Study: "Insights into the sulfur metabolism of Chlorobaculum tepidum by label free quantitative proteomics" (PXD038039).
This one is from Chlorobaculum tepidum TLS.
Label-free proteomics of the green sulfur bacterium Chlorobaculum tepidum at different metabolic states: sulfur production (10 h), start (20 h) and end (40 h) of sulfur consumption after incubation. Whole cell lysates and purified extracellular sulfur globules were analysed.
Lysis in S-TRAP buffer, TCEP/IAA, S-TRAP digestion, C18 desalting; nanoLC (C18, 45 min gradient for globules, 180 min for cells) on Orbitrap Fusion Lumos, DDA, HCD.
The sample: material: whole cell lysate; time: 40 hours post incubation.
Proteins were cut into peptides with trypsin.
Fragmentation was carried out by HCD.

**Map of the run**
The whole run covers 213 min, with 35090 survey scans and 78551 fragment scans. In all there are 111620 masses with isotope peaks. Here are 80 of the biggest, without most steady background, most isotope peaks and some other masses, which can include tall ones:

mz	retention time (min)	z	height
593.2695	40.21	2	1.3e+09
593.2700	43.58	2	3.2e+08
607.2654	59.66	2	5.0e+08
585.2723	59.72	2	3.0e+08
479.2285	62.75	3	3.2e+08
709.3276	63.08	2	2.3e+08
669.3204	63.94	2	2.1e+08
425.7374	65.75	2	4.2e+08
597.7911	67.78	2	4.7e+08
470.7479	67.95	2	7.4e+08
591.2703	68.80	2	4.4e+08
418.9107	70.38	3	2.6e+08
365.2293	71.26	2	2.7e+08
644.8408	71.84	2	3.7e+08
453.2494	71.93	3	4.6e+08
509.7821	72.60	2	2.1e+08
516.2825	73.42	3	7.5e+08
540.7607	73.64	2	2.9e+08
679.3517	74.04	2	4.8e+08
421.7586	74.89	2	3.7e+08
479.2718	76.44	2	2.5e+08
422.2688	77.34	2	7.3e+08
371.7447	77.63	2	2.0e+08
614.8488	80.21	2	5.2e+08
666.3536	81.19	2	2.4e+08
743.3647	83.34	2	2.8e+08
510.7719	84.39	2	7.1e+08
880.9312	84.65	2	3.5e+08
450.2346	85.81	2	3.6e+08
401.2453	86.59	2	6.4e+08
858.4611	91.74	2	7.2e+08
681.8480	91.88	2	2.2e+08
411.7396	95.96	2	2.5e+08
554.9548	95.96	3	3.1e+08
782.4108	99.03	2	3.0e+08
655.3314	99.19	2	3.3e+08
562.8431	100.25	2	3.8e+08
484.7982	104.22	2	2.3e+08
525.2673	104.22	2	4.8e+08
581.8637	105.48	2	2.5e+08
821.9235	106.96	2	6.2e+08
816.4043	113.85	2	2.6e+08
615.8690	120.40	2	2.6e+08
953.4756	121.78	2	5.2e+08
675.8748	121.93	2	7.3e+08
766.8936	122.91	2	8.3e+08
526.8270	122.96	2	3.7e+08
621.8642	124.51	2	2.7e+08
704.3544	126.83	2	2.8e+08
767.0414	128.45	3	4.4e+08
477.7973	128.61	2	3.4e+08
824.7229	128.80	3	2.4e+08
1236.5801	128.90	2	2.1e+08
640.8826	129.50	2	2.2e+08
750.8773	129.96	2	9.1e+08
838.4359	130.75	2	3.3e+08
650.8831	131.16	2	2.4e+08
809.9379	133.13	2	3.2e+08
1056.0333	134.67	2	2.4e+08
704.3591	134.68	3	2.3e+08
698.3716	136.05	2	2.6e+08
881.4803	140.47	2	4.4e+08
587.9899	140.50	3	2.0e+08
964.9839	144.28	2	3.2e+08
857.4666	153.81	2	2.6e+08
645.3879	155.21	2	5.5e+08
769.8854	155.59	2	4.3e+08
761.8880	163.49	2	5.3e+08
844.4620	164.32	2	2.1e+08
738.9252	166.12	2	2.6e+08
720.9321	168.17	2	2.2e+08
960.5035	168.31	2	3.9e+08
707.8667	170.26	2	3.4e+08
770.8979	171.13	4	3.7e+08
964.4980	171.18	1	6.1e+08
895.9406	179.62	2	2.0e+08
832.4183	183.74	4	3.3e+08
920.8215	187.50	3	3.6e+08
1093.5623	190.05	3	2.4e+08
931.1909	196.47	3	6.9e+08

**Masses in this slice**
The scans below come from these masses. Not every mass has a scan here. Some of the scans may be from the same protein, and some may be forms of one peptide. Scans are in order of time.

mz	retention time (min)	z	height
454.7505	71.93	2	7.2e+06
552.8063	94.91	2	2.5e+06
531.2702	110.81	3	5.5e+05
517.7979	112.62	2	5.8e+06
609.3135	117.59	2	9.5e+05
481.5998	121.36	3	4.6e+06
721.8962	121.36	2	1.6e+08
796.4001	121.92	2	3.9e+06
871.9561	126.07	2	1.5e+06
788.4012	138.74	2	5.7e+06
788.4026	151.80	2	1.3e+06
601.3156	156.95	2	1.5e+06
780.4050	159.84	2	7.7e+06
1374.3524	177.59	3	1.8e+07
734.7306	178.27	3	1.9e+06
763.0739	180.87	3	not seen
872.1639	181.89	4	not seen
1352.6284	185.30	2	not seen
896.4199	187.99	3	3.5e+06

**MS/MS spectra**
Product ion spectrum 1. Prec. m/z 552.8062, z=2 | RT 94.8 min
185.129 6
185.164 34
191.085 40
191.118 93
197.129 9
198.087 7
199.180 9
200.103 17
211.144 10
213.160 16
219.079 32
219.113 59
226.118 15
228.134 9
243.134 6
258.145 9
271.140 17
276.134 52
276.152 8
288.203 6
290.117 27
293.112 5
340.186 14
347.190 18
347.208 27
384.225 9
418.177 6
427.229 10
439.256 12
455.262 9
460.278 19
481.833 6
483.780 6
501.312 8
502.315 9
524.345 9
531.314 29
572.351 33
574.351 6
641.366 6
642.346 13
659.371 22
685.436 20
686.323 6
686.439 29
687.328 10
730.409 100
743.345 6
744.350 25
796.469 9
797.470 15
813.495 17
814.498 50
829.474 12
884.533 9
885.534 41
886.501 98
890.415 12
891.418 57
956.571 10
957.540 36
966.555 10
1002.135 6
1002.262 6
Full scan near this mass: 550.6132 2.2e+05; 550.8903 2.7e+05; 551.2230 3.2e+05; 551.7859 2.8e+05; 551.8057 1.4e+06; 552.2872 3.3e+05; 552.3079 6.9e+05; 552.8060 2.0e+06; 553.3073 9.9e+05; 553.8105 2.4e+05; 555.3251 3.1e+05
Leading candidate: FAGVAQALAEK [0.99]
From: Isocitrate dehydrogenase [NADP] (icd, Q8KFH5)
Interpreted peaks: internal-AL = 185.129 | a2 = 191.118 | internal-AQ = 200.103 | b2 = 219.113 | internal-AGV = 228.134 | y2-18 = 258.145 | internal-AQA = 271.140 | b3 = 276.134 | y2 = 276.152 | y3 = 347.190 | internal-AQAL = 384.225 | y4 = 460.278 | y5 = 531.314 | y6-18 = 641.366 | y6-17 = 642.346 | y6 = 659.371 | y7 = 730.409 | y8 = 829.474 | y9 = 886.501 | y10 = 957.540
Probable co-eluting peptide: M(ox)AAQIANVLR (2+), giving b2 = 219.079 | y2 = 288.203 | b3 = 290.117 | b4 = 418.177 | y4 = 501.312 | y5 = 572.351 | y6 = 685.436 | y7 = 813.495 | y8 = 884.533

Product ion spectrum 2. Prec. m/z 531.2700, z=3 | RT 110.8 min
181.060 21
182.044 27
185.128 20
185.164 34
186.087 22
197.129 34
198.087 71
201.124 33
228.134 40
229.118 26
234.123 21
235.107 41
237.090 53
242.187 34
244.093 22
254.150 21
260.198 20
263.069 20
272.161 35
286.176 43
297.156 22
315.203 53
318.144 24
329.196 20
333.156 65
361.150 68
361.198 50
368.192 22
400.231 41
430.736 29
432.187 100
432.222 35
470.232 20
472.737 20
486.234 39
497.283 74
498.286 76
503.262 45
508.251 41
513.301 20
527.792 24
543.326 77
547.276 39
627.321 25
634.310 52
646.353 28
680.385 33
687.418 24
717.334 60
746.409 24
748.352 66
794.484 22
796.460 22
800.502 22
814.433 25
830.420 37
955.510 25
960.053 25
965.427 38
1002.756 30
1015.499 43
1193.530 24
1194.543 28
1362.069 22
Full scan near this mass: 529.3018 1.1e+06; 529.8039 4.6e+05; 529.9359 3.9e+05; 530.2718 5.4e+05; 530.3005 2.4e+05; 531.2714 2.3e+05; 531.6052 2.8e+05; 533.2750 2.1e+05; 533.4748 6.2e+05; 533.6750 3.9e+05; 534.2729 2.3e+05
Leading candidate: AM(ox)RPSGTLNAIINAM(ox) [0.90]
From: Isocitrate dehydrogenase [NADP] (icd, Q8KFH5)
Interpreted peaks: y2 = 237.090 | b9^2+ = 472.737 | b10^2+ = 508.251 | y5-64 = 513.301 | b7 = 717.334 | b8 = 830.420 | b10 = 1015.499

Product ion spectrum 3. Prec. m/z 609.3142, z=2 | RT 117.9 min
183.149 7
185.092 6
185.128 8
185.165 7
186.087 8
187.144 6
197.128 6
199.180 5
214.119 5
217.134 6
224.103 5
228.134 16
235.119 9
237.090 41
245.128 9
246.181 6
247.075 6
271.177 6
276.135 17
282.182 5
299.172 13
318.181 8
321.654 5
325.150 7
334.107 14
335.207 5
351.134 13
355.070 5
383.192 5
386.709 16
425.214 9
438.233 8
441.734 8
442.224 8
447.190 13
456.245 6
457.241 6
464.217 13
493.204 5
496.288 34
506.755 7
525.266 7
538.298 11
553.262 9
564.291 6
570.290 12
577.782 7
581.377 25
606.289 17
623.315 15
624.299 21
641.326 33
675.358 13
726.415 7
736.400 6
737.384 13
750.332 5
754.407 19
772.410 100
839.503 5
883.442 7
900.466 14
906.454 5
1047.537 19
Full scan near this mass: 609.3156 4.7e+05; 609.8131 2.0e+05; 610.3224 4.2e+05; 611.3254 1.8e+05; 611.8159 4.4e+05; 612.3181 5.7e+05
Compared with scan 2, this peptide measures about 374.17 Da lighter. Shared peaks include that scan's y2. Moved by the same mass: that scan's b8 to 456.245 (b5 here), b10 to 641.326 (b7 here).
Leading candidate: PSGTLNAIINAM(ox) [0.99]
From: Isocitrate dehydrogenase [NADP] (icd, Q8KFH5)
Interpreted peaks: b2 = 185.092 | a3 = 214.119 | b3-18 = 224.103 | y2 = 237.090 | internal-LNA = 299.172 | b4-18 = 325.150 | y3-17 = 334.107 | y3 = 351.134 | b5-18 = 438.233 | y4-17 = 447.190 | b5 = 456.245 | y4 = 464.217 | b6-17 = 553.262 | b6 = 570.290 | b7-18 = 623.315 | b7-17 = 624.299 | b7 = 641.326 | a8 = 726.415 | b8-18 = 736.400 | b8-17 = 737.384 | b8 = 754.407

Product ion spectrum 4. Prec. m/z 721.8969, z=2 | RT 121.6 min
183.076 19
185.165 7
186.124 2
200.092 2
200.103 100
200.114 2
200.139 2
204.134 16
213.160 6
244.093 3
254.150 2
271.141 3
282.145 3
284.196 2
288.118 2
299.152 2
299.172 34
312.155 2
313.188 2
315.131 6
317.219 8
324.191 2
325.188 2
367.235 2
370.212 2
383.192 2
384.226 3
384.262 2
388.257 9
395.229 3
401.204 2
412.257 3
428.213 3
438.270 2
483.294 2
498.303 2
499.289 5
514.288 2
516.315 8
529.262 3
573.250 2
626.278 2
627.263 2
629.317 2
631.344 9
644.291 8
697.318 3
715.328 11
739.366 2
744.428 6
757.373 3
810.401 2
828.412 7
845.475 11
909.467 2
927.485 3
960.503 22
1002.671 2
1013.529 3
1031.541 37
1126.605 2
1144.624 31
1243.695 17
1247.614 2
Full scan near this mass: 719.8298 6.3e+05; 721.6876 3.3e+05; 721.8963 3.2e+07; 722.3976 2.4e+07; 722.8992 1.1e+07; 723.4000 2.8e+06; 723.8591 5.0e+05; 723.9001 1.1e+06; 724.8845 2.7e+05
Leading candidate: AQVLADTLDQAIGK [0.99]
From: Isocitrate dehydrogenase [NADP] (icd, Q8KFH5)
Interpreted peaks: b2-17 = 183.076 | internal-VL-28 = 185.165 | y2-18 = 186.124 | b2 = 200.103 | y2 = 204.134 | internal-VL = 213.160 | internal-DQ = 244.093 | b3-17 = 282.145 | internal-VLA = 284.196 | internal-ADT = 288.118 | b3 = 299.172 | internal-QAI = 313.188 | internal-DQA = 315.131 | y3 = 317.219 | internal-QAIG = 370.212 | a4 = 384.262 | y4 = 388.257 | b4-17 = 395.229 | internal-LADT = 401.204 | b4 = 412.257 | internal-LDQA = 428.213 | b5 = 483.294 | y5-17 = 499.289 | y5 = 516.315 | y6 = 631.344 | y7 = 744.428 | y8 = 845.475 | b9-18 = 909.467 | b9 = 927.485 | y9 = 960.503 | y10-18 = 1013.529 | y10 = 1031.541 | y11-18 = 1126.605 | y11 = 1144.624 | y12 = 1243.695

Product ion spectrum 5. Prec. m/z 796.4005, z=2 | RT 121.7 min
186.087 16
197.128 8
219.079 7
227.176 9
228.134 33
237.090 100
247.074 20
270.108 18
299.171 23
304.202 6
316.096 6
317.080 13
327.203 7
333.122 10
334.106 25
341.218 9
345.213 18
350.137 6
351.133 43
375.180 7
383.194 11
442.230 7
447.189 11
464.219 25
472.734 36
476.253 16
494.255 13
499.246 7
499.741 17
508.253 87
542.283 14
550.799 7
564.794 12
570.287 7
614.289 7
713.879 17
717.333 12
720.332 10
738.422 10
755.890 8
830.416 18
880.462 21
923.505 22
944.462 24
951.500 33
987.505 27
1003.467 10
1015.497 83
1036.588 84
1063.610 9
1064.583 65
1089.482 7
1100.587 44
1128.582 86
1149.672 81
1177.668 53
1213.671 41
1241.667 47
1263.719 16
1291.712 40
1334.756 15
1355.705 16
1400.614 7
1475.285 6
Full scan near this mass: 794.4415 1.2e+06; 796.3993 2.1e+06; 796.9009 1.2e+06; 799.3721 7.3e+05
Same neutral mass as scan 2, in a different charge state, but 11 min later. The peaks in common include scan 2's b7, b8, b9^2+, b10, b10^2+ and y2.
Leading candidate: AM(ox)RPSGTLNAIINAM(ox) [0.99]
From: Isocitrate dehydrogenase [NADP] (icd, Q8KFH5)
Interpreted peaks: internal-NA = 186.087 | b2 = 219.079 | internal-II = 227.176 | internal-LN = 228.134 | y2 = 237.090 | internal-LNA = 299.171 | y3-18 = 333.122 | y3-17 = 334.106 | internal-IIN = 341.218 | y3 = 351.133 | b3 = 375.180 | y4-17 = 447.189 | y4 = 464.219 | b9^2+ = 472.734 | b10-18^2+ = 499.246 | b10-17^2+ = 499.741 | b10^2+ = 508.253 | b11^2+ = 564.794 | internal-PSGTLN = 570.287 | b14^2+ = 713.879 | b7 = 717.333 | b8 = 830.416 | b9-64 = 880.462 | b9 = 944.462 | b10-64 = 951.500 | a10 = 987.505 | b10 = 1015.497 | b11-64 = 1064.583 | a11 = 1100.587 | b11 = 1128.582 | b12-64 = 1177.668 | a12 = 1213.671 | b12 = 1241.667 | b13-64 = 1291.712 | b13 = 1355.705

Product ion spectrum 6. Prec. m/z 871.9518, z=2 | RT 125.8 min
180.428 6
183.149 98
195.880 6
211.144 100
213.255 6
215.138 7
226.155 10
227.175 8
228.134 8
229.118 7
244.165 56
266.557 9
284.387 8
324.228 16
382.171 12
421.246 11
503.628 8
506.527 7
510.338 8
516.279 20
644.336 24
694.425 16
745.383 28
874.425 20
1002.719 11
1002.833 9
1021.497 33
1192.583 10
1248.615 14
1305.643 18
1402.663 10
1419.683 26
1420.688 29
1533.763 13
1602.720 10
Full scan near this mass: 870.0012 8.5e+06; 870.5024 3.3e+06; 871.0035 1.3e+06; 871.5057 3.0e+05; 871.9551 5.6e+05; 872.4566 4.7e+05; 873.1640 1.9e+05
Leading candidate: PLLNGGGLFETGAGGSAPK [0.90]
From: Isocitrate dehydrogenase [NADP] (icd, Q8KFH5)
Interpreted peaks: a2 = 183.149 | b2 = 211.144 | y2-18 = 226.155 | internal-LL = 227.175 | internal-LN = 228.134 | y2 = 244.165 | b3 = 324.228 | b4-17 = 421.246 | y6 = 516.279 | y8 = 644.336 | y9 = 745.383 | y10 = 874.425 | y11 = 1021.497 | y14 = 1248.615 | y15 = 1305.643 | y16-17 = 1402.663 | y16 = 1419.683 | y16 13C = 1420.688

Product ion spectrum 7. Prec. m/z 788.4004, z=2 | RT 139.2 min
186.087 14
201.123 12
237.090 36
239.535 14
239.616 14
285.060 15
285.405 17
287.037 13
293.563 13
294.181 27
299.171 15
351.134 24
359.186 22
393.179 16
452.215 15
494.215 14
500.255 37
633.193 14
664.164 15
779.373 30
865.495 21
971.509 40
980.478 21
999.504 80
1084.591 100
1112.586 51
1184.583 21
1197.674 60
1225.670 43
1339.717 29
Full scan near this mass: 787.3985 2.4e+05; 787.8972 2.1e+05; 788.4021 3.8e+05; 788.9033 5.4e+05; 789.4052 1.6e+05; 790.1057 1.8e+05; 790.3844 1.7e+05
Relative to scan 5, the neutral mass is about 16.00 Da lighter. Shared peaks include scan 5's y2 and y3. Shifted by that mass, divided by the ion's charge: scan 5's b3 to 359.186, b10 to 999.504, b10^2+ to 500.255, b11 to 1112.586, b12 to 1225.670.
Leading candidate: AMRPSGTLNAIINAM(ox) [0.90]
From: Isocitrate dehydrogenase [NADP] (icd, Q8KFH5)
Interpreted peaks: y2 = 237.090 | internal-LNA = 299.171 | y3 = 351.134 | b3 = 359.186 | b10^2+ = 500.255 | a10 = 971.509 | b10 = 999.504 | a11 = 1084.591 | b11 = 1112.586 | a12 = 1197.674 | b12 = 1225.670 | b13 = 1339.717

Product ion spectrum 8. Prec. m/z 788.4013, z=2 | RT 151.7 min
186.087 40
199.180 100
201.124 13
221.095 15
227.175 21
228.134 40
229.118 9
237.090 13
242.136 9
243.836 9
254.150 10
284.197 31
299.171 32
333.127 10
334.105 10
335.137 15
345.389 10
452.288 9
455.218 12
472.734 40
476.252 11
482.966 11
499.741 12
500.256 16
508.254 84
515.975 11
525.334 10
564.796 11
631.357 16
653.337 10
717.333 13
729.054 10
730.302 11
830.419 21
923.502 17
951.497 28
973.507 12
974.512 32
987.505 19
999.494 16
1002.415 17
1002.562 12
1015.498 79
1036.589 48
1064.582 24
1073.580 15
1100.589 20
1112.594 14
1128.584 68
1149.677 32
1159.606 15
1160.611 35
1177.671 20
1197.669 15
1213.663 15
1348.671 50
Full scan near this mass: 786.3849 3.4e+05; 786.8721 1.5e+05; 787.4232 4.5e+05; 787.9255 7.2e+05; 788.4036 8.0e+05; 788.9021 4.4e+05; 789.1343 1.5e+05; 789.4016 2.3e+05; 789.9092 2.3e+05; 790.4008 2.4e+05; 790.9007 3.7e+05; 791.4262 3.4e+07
Against scan 5, this peptide measures about 16.00 Da lighter. Recurring here: scan 5's b7, b8, b9^2+, b10, b10^2+, b11 and b11^2+. Moved by the same mass: scan 5's y2 to 221.095, y3 to 335.137.
Leading candidate: AM(ox)RPSGTLNAIINAM [0.99]
From: Isocitrate dehydrogenase [NADP] (icd, Q8KFH5)
Interpreted peaks: y2 = 221.095 | internal-LNA = 299.171 | y3 = 335.137 | b9^2+ = 472.734 | b10-17^2+ = 499.741 | b10^2+ = 508.254 | b11^2+ = 564.796 | b7-64 = 653.337 | b7 = 717.333 | b8 = 830.419 | b10-64 = 951.497 | a10 = 987.505 | b10 = 1015.498 | b11-64 = 1064.582 | a11 = 1100.589 | b11 = 1128.584 | b12-64 = 1177.671

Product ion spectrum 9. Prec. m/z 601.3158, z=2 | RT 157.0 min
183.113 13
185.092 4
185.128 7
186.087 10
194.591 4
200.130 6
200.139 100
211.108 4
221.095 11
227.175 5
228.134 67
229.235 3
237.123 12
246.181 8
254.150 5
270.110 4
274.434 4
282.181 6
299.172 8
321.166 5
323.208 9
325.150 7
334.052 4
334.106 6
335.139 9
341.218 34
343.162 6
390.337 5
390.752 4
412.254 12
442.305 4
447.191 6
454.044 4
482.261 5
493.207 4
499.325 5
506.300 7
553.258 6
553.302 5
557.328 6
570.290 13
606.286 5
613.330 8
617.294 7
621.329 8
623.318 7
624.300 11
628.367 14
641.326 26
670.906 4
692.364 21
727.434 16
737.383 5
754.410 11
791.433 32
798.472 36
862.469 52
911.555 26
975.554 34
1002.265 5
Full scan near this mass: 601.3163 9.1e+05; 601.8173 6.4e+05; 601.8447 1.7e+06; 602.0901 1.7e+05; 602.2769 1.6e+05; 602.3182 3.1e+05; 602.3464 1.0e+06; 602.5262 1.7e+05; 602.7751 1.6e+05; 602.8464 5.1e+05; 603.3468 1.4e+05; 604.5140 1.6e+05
Relative to scan 3, this peptide measures about 16.00 Da lighter. Shared peaks include that scan's b2, b6, b7 and b8. Moved by the same mass: that scan's y2 to 221.095, y3 to 335.139.
Leading candidate: PSGTLNAIINAM [0.90]
From: Isocitrate dehydrogenase [NADP] (icd, Q8KFH5)
Interpreted peaks: b2 = 185.092 | y2 = 221.095 | b4-18 = 325.150 | y3 = 335.139 | b4 = 343.162 | b6-17 = 553.258 | b6 = 570.290 | a7 = 613.330 | b7-18 = 623.318 | b7-17 = 624.300 | b7 = 641.326 | b8-17 = 737.383 | b8 = 754.410

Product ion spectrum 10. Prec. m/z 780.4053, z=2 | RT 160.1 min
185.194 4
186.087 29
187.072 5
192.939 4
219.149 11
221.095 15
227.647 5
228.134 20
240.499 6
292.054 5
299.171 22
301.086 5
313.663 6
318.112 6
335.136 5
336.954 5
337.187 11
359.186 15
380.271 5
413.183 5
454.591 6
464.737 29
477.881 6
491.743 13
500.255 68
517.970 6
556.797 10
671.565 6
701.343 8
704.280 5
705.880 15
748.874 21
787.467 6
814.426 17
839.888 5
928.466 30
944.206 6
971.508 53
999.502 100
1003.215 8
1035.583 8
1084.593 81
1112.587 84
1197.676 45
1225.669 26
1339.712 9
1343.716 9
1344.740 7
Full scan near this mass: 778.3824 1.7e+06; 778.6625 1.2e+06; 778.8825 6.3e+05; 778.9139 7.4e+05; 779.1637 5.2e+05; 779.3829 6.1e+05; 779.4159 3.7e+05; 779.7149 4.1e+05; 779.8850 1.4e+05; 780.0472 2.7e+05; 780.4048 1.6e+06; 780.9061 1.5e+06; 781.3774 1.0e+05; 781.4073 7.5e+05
Relative to scan 7, the neutral mass is about 15.99 Da lighter. Shared peaks include scan 7's b3, b10, b10^2+, b11, b12 and b13. Shifted by that mass: scan 7's y2 to 221.095, y3 to 335.136.
Leading candidate: AMRPSGTLNAIINAM [0.99]
From: Isocitrate dehydrogenase [NADP] (icd, Q8KFH5)
Interpreted peaks: internal-NA = 186.087 | y2 = 221.095 | internal-LN = 228.134 | internal-LNA = 299.171 | y3-17 = 318.112 | y3 = 335.136 | b3 = 359.186 | b9^2+ = 464.737 | b10-17^2+ = 491.743 | b10^2+ = 500.255 | b11^2+ = 556.797 | b7 = 701.343 | b14^2+ = 705.880 | b8 = 814.426 | b9 = 928.466 | a10 = 971.508 | b10 = 999.502 | a11 = 1084.593 | b11 = 1112.587 | a12 = 1197.676 | b12 = 1225.669 | b13 = 1339.712

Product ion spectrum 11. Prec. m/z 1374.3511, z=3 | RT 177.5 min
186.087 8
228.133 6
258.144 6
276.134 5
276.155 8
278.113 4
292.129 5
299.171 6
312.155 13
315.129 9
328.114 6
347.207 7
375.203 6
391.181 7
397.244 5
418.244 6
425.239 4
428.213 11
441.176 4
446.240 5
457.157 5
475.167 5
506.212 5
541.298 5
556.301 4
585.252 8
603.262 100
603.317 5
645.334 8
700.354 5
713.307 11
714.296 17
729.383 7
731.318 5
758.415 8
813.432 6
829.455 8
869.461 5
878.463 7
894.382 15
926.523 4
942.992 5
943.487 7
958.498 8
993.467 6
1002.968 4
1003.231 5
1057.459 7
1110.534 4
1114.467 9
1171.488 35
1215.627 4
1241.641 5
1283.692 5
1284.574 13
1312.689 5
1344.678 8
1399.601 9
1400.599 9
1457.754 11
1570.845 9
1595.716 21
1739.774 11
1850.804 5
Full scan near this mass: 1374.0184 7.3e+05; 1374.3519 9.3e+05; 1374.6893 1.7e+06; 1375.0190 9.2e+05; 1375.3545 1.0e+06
Leading candidate: FAGVAQALAEKEELINAELIAAQGSPVDIGGYYQPDDEK picked at isotope +1 [0.98]
From: Isocitrate dehydrogenase [NADP] (icd, Q8KFH5)
Interpreted peaks: internal-NA = 186.087 | internal-IN = 228.133 | y2-18 = 258.144 | b3 = 276.134 | y2 = 276.155 | internal-GGY = 278.113 | internal-YQ = 292.129 | internal-VAQ = 299.171 | internal-PVD = 312.155 | internal-NAE = 315.129 | internal-PDD = 328.114 | a4 = 347.207 | b4 = 375.203 | y3 = 391.181 | a5 = 418.244 | internal-PVDI = 425.239 | internal-INAE = 428.213 | internal-GGYY = 441.176 | b5 = 446.240 | internal-PDDE = 457.157 | y4 = 506.212 | y5-18 = 585.252 | y5 = 603.262 | b7 = 645.334 | y6-18 = 713.307 | y6-17 = 714.296 | b14^2+ = 729.383 | y6 = 731.318 | b8 = 758.415 | b9 = 829.455 | b17-18^2+ = 869.461 | b17^2+ = 878.463 | y7 = 894.382 | b18^2+ = 942.992 | b18^2+ 13C = 943.487 | b10 = 958.498 | y9 = 1114.467 | y10 = 1171.488 | b12 = 1215.627 | y11 = 1284.574 | b13 = 1344.678 | y12 = 1399.601 | y12 13C = 1400.599 | b14 = 1457.754 | b15 = 1570.845 | y14 = 1595.716 | y16 = 1739.774 | y17-17 = 1850.804

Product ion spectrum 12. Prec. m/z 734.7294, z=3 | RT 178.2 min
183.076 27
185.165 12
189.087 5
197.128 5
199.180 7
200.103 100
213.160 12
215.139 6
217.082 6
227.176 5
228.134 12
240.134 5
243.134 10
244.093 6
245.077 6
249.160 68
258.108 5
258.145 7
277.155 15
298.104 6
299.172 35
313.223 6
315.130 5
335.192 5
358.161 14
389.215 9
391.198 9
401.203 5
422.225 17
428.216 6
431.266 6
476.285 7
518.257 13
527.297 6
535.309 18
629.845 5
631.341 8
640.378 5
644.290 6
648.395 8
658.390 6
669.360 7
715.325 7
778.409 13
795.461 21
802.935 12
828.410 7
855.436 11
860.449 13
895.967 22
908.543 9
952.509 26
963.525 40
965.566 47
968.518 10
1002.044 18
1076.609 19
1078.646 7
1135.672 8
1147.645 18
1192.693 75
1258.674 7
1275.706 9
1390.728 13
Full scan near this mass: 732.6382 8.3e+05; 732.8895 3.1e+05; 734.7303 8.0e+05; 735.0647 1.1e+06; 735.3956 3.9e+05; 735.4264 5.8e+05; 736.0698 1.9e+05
Compared with scan 4, this peptide measures about 759.39 Da heavier. The peaks in common include scan 4's b2 and b3. Moved by the same mass: that scan's y2 to 963.525 (y8 here), y3 to 1076.609 (y9 here), y4 to 1147.645 (y10 here), y5 to 1275.706 (y11 here), y6 to 1390.728 (y12 here).
Leading candidate: AQVLADTLDQAIGKFLENQK [0.99]
From: Isocitrate dehydrogenase [NADP] (icd, Q8KFH5)
Interpreted peaks: b2-17 = 183.076 | internal-VL-28 = 185.165 | internal-DT-28 = 189.087 | internal-TL-18 = 197.128 | b2 = 200.103 | internal-VL = 213.160 | internal-TL = 215.139 | internal-DT = 217.082 | internal-QV = 228.134 | internal-LE = 243.134 | internal-DQ = 244.093 | y2-17 = 258.145 | b3 = 299.172 | internal-DQA = 315.130 | y3 = 389.215 | internal-LADT = 401.203 | internal-LDQA = 428.216 | y4 = 518.257 | y11-17^2+ = 629.845 | y5 = 631.341 | y6 = 778.409 | y14^2+ = 802.935 | y15^2+ = 860.449 | y16^2+ = 895.967 | y17^2+ = 952.509 | y8 = 963.525 | y18^2+ = 1002.044 | y9 = 1076.609 | y10 = 1147.645 | y11-17 = 1258.674 | y11 = 1275.706 | y12 = 1390.728
Probable co-eluting peptide: YLGGLGLFILSTSK (2+), giving b2 = 277.155 | y3 = 335.192 | b4 = 391.198 | y4 = 422.225 | y5 = 535.309 | y6 = 648.395 | y7 = 795.461 | y8 = 908.543 | y9 = 965.566 | y10 = 1078.646 | y11 = 1135.672 | y12 = 1192.693

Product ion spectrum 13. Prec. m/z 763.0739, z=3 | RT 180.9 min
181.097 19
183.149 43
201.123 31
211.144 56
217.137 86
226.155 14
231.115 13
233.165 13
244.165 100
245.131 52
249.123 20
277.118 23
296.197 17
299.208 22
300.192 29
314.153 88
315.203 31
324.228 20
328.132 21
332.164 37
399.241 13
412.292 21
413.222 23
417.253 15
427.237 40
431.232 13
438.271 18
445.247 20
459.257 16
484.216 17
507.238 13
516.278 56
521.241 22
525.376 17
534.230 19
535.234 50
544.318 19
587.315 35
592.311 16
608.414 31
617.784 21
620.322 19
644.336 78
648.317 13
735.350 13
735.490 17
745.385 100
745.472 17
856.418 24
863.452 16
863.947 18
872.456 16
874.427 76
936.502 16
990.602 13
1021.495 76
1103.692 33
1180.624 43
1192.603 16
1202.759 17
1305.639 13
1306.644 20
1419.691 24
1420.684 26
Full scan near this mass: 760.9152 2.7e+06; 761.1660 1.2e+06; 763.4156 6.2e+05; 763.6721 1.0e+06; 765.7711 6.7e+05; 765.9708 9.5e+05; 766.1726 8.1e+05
Against scan 6, this peptide measures about 544.31 Da heavier. Recurring here: scan 6's y2, y6, y8, y9, y10, y11 and y15.
Leading candidate: MLSIVPLLN(deam)GGGLFETGAGGSAPK [0.85] / anything else [0.15]
From: Isocitrate dehydrogenase [NADP] (icd, Q8KFH5)
Interpreted peaks: internal-PL-28 = 183.149 | internal-LS = 201.123 | internal-PL = 211.144 | a2 = 217.137 | y2-18 = 226.155 | y2 = 244.165 | b2 = 245.131 | internal-FE-28 = 249.123 | internal-FE = 277.118 | internal-SIV = 300.192 | b3-18 = 314.153 | y3 = 315.203 | internal-PLL = 324.228 | b3 = 332.164 | a4 = 417.253 | b4-18 = 427.237 | b4 = 445.247 | y5 = 459.257 | y6 = 516.278 | b5 = 544.318 | y7 = 587.315 | y8 = 644.336 | y9 = 745.385 | y10-18 = 856.418 | y19-18^2+ = 863.452 | y19-18^2+ 13C = 863.947 | y19^2+ = 872.456 | y10 = 874.427 | y11 = 1021.495 | y15 = 1305.639

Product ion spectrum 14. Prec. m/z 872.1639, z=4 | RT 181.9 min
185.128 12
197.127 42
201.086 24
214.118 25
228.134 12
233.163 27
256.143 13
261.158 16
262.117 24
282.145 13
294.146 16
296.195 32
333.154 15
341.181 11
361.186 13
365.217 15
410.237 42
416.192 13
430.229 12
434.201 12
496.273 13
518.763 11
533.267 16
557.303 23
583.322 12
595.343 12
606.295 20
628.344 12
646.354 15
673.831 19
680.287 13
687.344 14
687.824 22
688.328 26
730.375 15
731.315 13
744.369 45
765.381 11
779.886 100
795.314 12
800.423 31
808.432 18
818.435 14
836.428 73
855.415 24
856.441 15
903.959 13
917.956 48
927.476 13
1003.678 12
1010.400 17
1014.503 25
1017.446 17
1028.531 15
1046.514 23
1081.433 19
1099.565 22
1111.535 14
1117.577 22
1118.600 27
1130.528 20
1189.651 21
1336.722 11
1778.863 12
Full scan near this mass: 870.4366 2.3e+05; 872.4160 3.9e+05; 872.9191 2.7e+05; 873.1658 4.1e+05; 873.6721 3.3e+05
Leading candidate: VGQIDNRGSHFYLALYWAEALASQDADAEM(ox)K [0.90]
From: Isocitrate dehydrogenase [NADP] (icd, Q8KFH5)
Interpreted peaks: y2 = 294.146 | y4-64 = 430.229 | b11^2+ = 606.295 | y6 = 680.287 | b12^2+ = 687.824 | b12^2+ 13C = 688.328 | y7-64 = 731.315 | b13^2+ = 744.369 | b14^2+ = 779.886 | y7 = 795.314 | b15^2+ = 836.428 | b16^2+ = 917.956 | y9 = 1010.400 | y10-64 = 1017.446 | b18^2+ = 1046.514 | y10 = 1081.433 | y11-64 = 1130.528

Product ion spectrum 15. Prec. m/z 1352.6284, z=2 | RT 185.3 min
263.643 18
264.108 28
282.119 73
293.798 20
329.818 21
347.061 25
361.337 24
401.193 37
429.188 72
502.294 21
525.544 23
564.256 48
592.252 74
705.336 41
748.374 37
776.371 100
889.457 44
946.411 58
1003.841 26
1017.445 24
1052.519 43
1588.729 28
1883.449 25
Leading candidate: GSHFYLALYWAEALASQDADAEM(ox)K picked at isotope +1 [0.75] / GSHFYLALYW(ox)AEALASQDADAEMK picked at isotope +1 [0.10]
These differ only in where the modification sits.
From: Isocitrate dehydrogenase [NADP] (icd, Q8KFH5)
Interpreted peaks, assuming the first: b3-18 = 264.108 | b3 = 282.119 | a4 = 401.193 | b4 = 429.188 | a5 = 564.256 | b5 = 592.252 | b6 = 705.336 | a7 = 748.374 | b7 = 776.371 | b8 = 889.457 | y9-64 = 946.411 | y10-64 = 1017.445 | b9 = 1052.519

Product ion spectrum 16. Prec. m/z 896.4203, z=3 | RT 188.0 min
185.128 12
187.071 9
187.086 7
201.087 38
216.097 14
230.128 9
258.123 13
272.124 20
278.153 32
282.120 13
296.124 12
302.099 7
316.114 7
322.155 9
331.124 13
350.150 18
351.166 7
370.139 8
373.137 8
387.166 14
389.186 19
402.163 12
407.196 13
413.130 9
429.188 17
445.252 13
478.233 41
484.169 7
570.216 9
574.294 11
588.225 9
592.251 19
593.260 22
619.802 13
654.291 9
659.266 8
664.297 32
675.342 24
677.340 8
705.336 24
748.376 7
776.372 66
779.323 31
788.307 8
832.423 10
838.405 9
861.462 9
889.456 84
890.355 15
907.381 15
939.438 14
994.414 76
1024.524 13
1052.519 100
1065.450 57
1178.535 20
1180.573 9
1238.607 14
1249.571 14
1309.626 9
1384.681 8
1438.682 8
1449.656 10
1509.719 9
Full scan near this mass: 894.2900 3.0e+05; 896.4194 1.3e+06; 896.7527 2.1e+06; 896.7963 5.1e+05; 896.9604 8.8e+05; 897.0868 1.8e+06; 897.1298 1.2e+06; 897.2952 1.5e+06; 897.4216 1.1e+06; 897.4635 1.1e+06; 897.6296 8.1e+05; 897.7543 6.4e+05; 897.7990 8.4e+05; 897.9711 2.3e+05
Leading candidate: GSHFYLALYWAEALASQDADAEMK [0.99]
From: Isocitrate dehydrogenase [NADP] (icd, Q8KFH5)
Interpreted peaks: internal-LA = 185.128 | internal-DA = 187.071 | internal-AE = 201.087 | internal-SQ = 216.097 | internal-WA-28 = 230.128 | internal-WA = 258.123 | internal-AEA = 272.124 | y2 = 278.153 | b3 = 282.120 | internal-DAD = 302.099 | internal-DAE = 316.114 | internal-YW-28 = 322.155 | internal-SQD = 331.124 | internal-YW = 350.150 | internal-DADA = 373.137 | internal-WAE = 387.166 | y3-18 = 389.186 | internal-ASQD = 402.163 | y3 = 407.196 | b4 = 429.188 | y4 = 478.233 | b5 = 592.251 | y5 = 593.260 | b10^2+ = 619.802 | y6 = 664.297 | a6 = 677.340 | b6 = 705.336 | a7 = 748.376 | b7 = 776.372 | y7 = 779.323 | a8 = 861.462 | b8 = 889.456 | y8-17 = 890.355 | y8 = 907.381 | y9 = 994.414 | a9 = 1024.524 | b9 = 1052.519 | y10 = 1065.450 | y11 = 1178.535 | b10 = 1238.607 | y12 = 1249.571 | b11 = 1309.626 | b12 = 1438.682 | y14 = 1449.656 | b13 = 1509.719

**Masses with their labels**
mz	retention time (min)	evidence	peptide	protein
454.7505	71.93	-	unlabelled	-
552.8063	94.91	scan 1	FAGVAQALAEK	icd
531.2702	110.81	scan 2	AM(ox)RPSGTLNAIINAM(ox)	icd
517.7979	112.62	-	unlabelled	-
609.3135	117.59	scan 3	PSGTLNAIINAM(ox)	icd
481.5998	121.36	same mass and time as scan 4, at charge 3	AQVLADTLDQAIGK	icd
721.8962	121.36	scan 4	AQVLADTLDQAIGK	icd
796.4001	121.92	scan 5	AM(ox)RPSGTLNAIINAM(ox)	icd
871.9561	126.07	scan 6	PLLNGGGLFETGAGGSAPK	icd
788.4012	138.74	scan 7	AMRPSGTLNAIINAM(ox)	icd
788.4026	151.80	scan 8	AM(ox)RPSGTLNAIINAM	icd
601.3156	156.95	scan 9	PSGTLNAIINAM	icd
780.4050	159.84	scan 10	AMRPSGTLNAIINAM	icd
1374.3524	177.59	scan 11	FAGVAQALAEKEELINAELIAAQGSPVDIGGYYQPDDEK picked at isotope +1	icd
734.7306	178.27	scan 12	AQVLADTLDQAIGKFLENQK	icd
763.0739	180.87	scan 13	MLSIVPLLN(deam)GGGLFETGAGGSAPK	icd
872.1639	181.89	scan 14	VGQIDNRGSHFYLALYWAEALASQDADAEM(ox)K	icd
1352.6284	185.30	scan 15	GSHFYLALYWAEALASQDADAEM(ox)K picked at isotope +1 (site uncertain)	icd
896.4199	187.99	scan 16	GSHFYLALYWAEALASQDADAEMK	icd

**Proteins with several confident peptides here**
- Scans 1, 2, 3, 4, 5, 6, 7, 8, 9, 10, 11, 12, 13, 14, 15 and 16: 10 peptides of Isocitrate dehydrogenase [NADP] (icd, Q8KFH5). These scans cover residues 566-589, 627-646, 652-682, 685-723 and 727-741 of its 741 residues.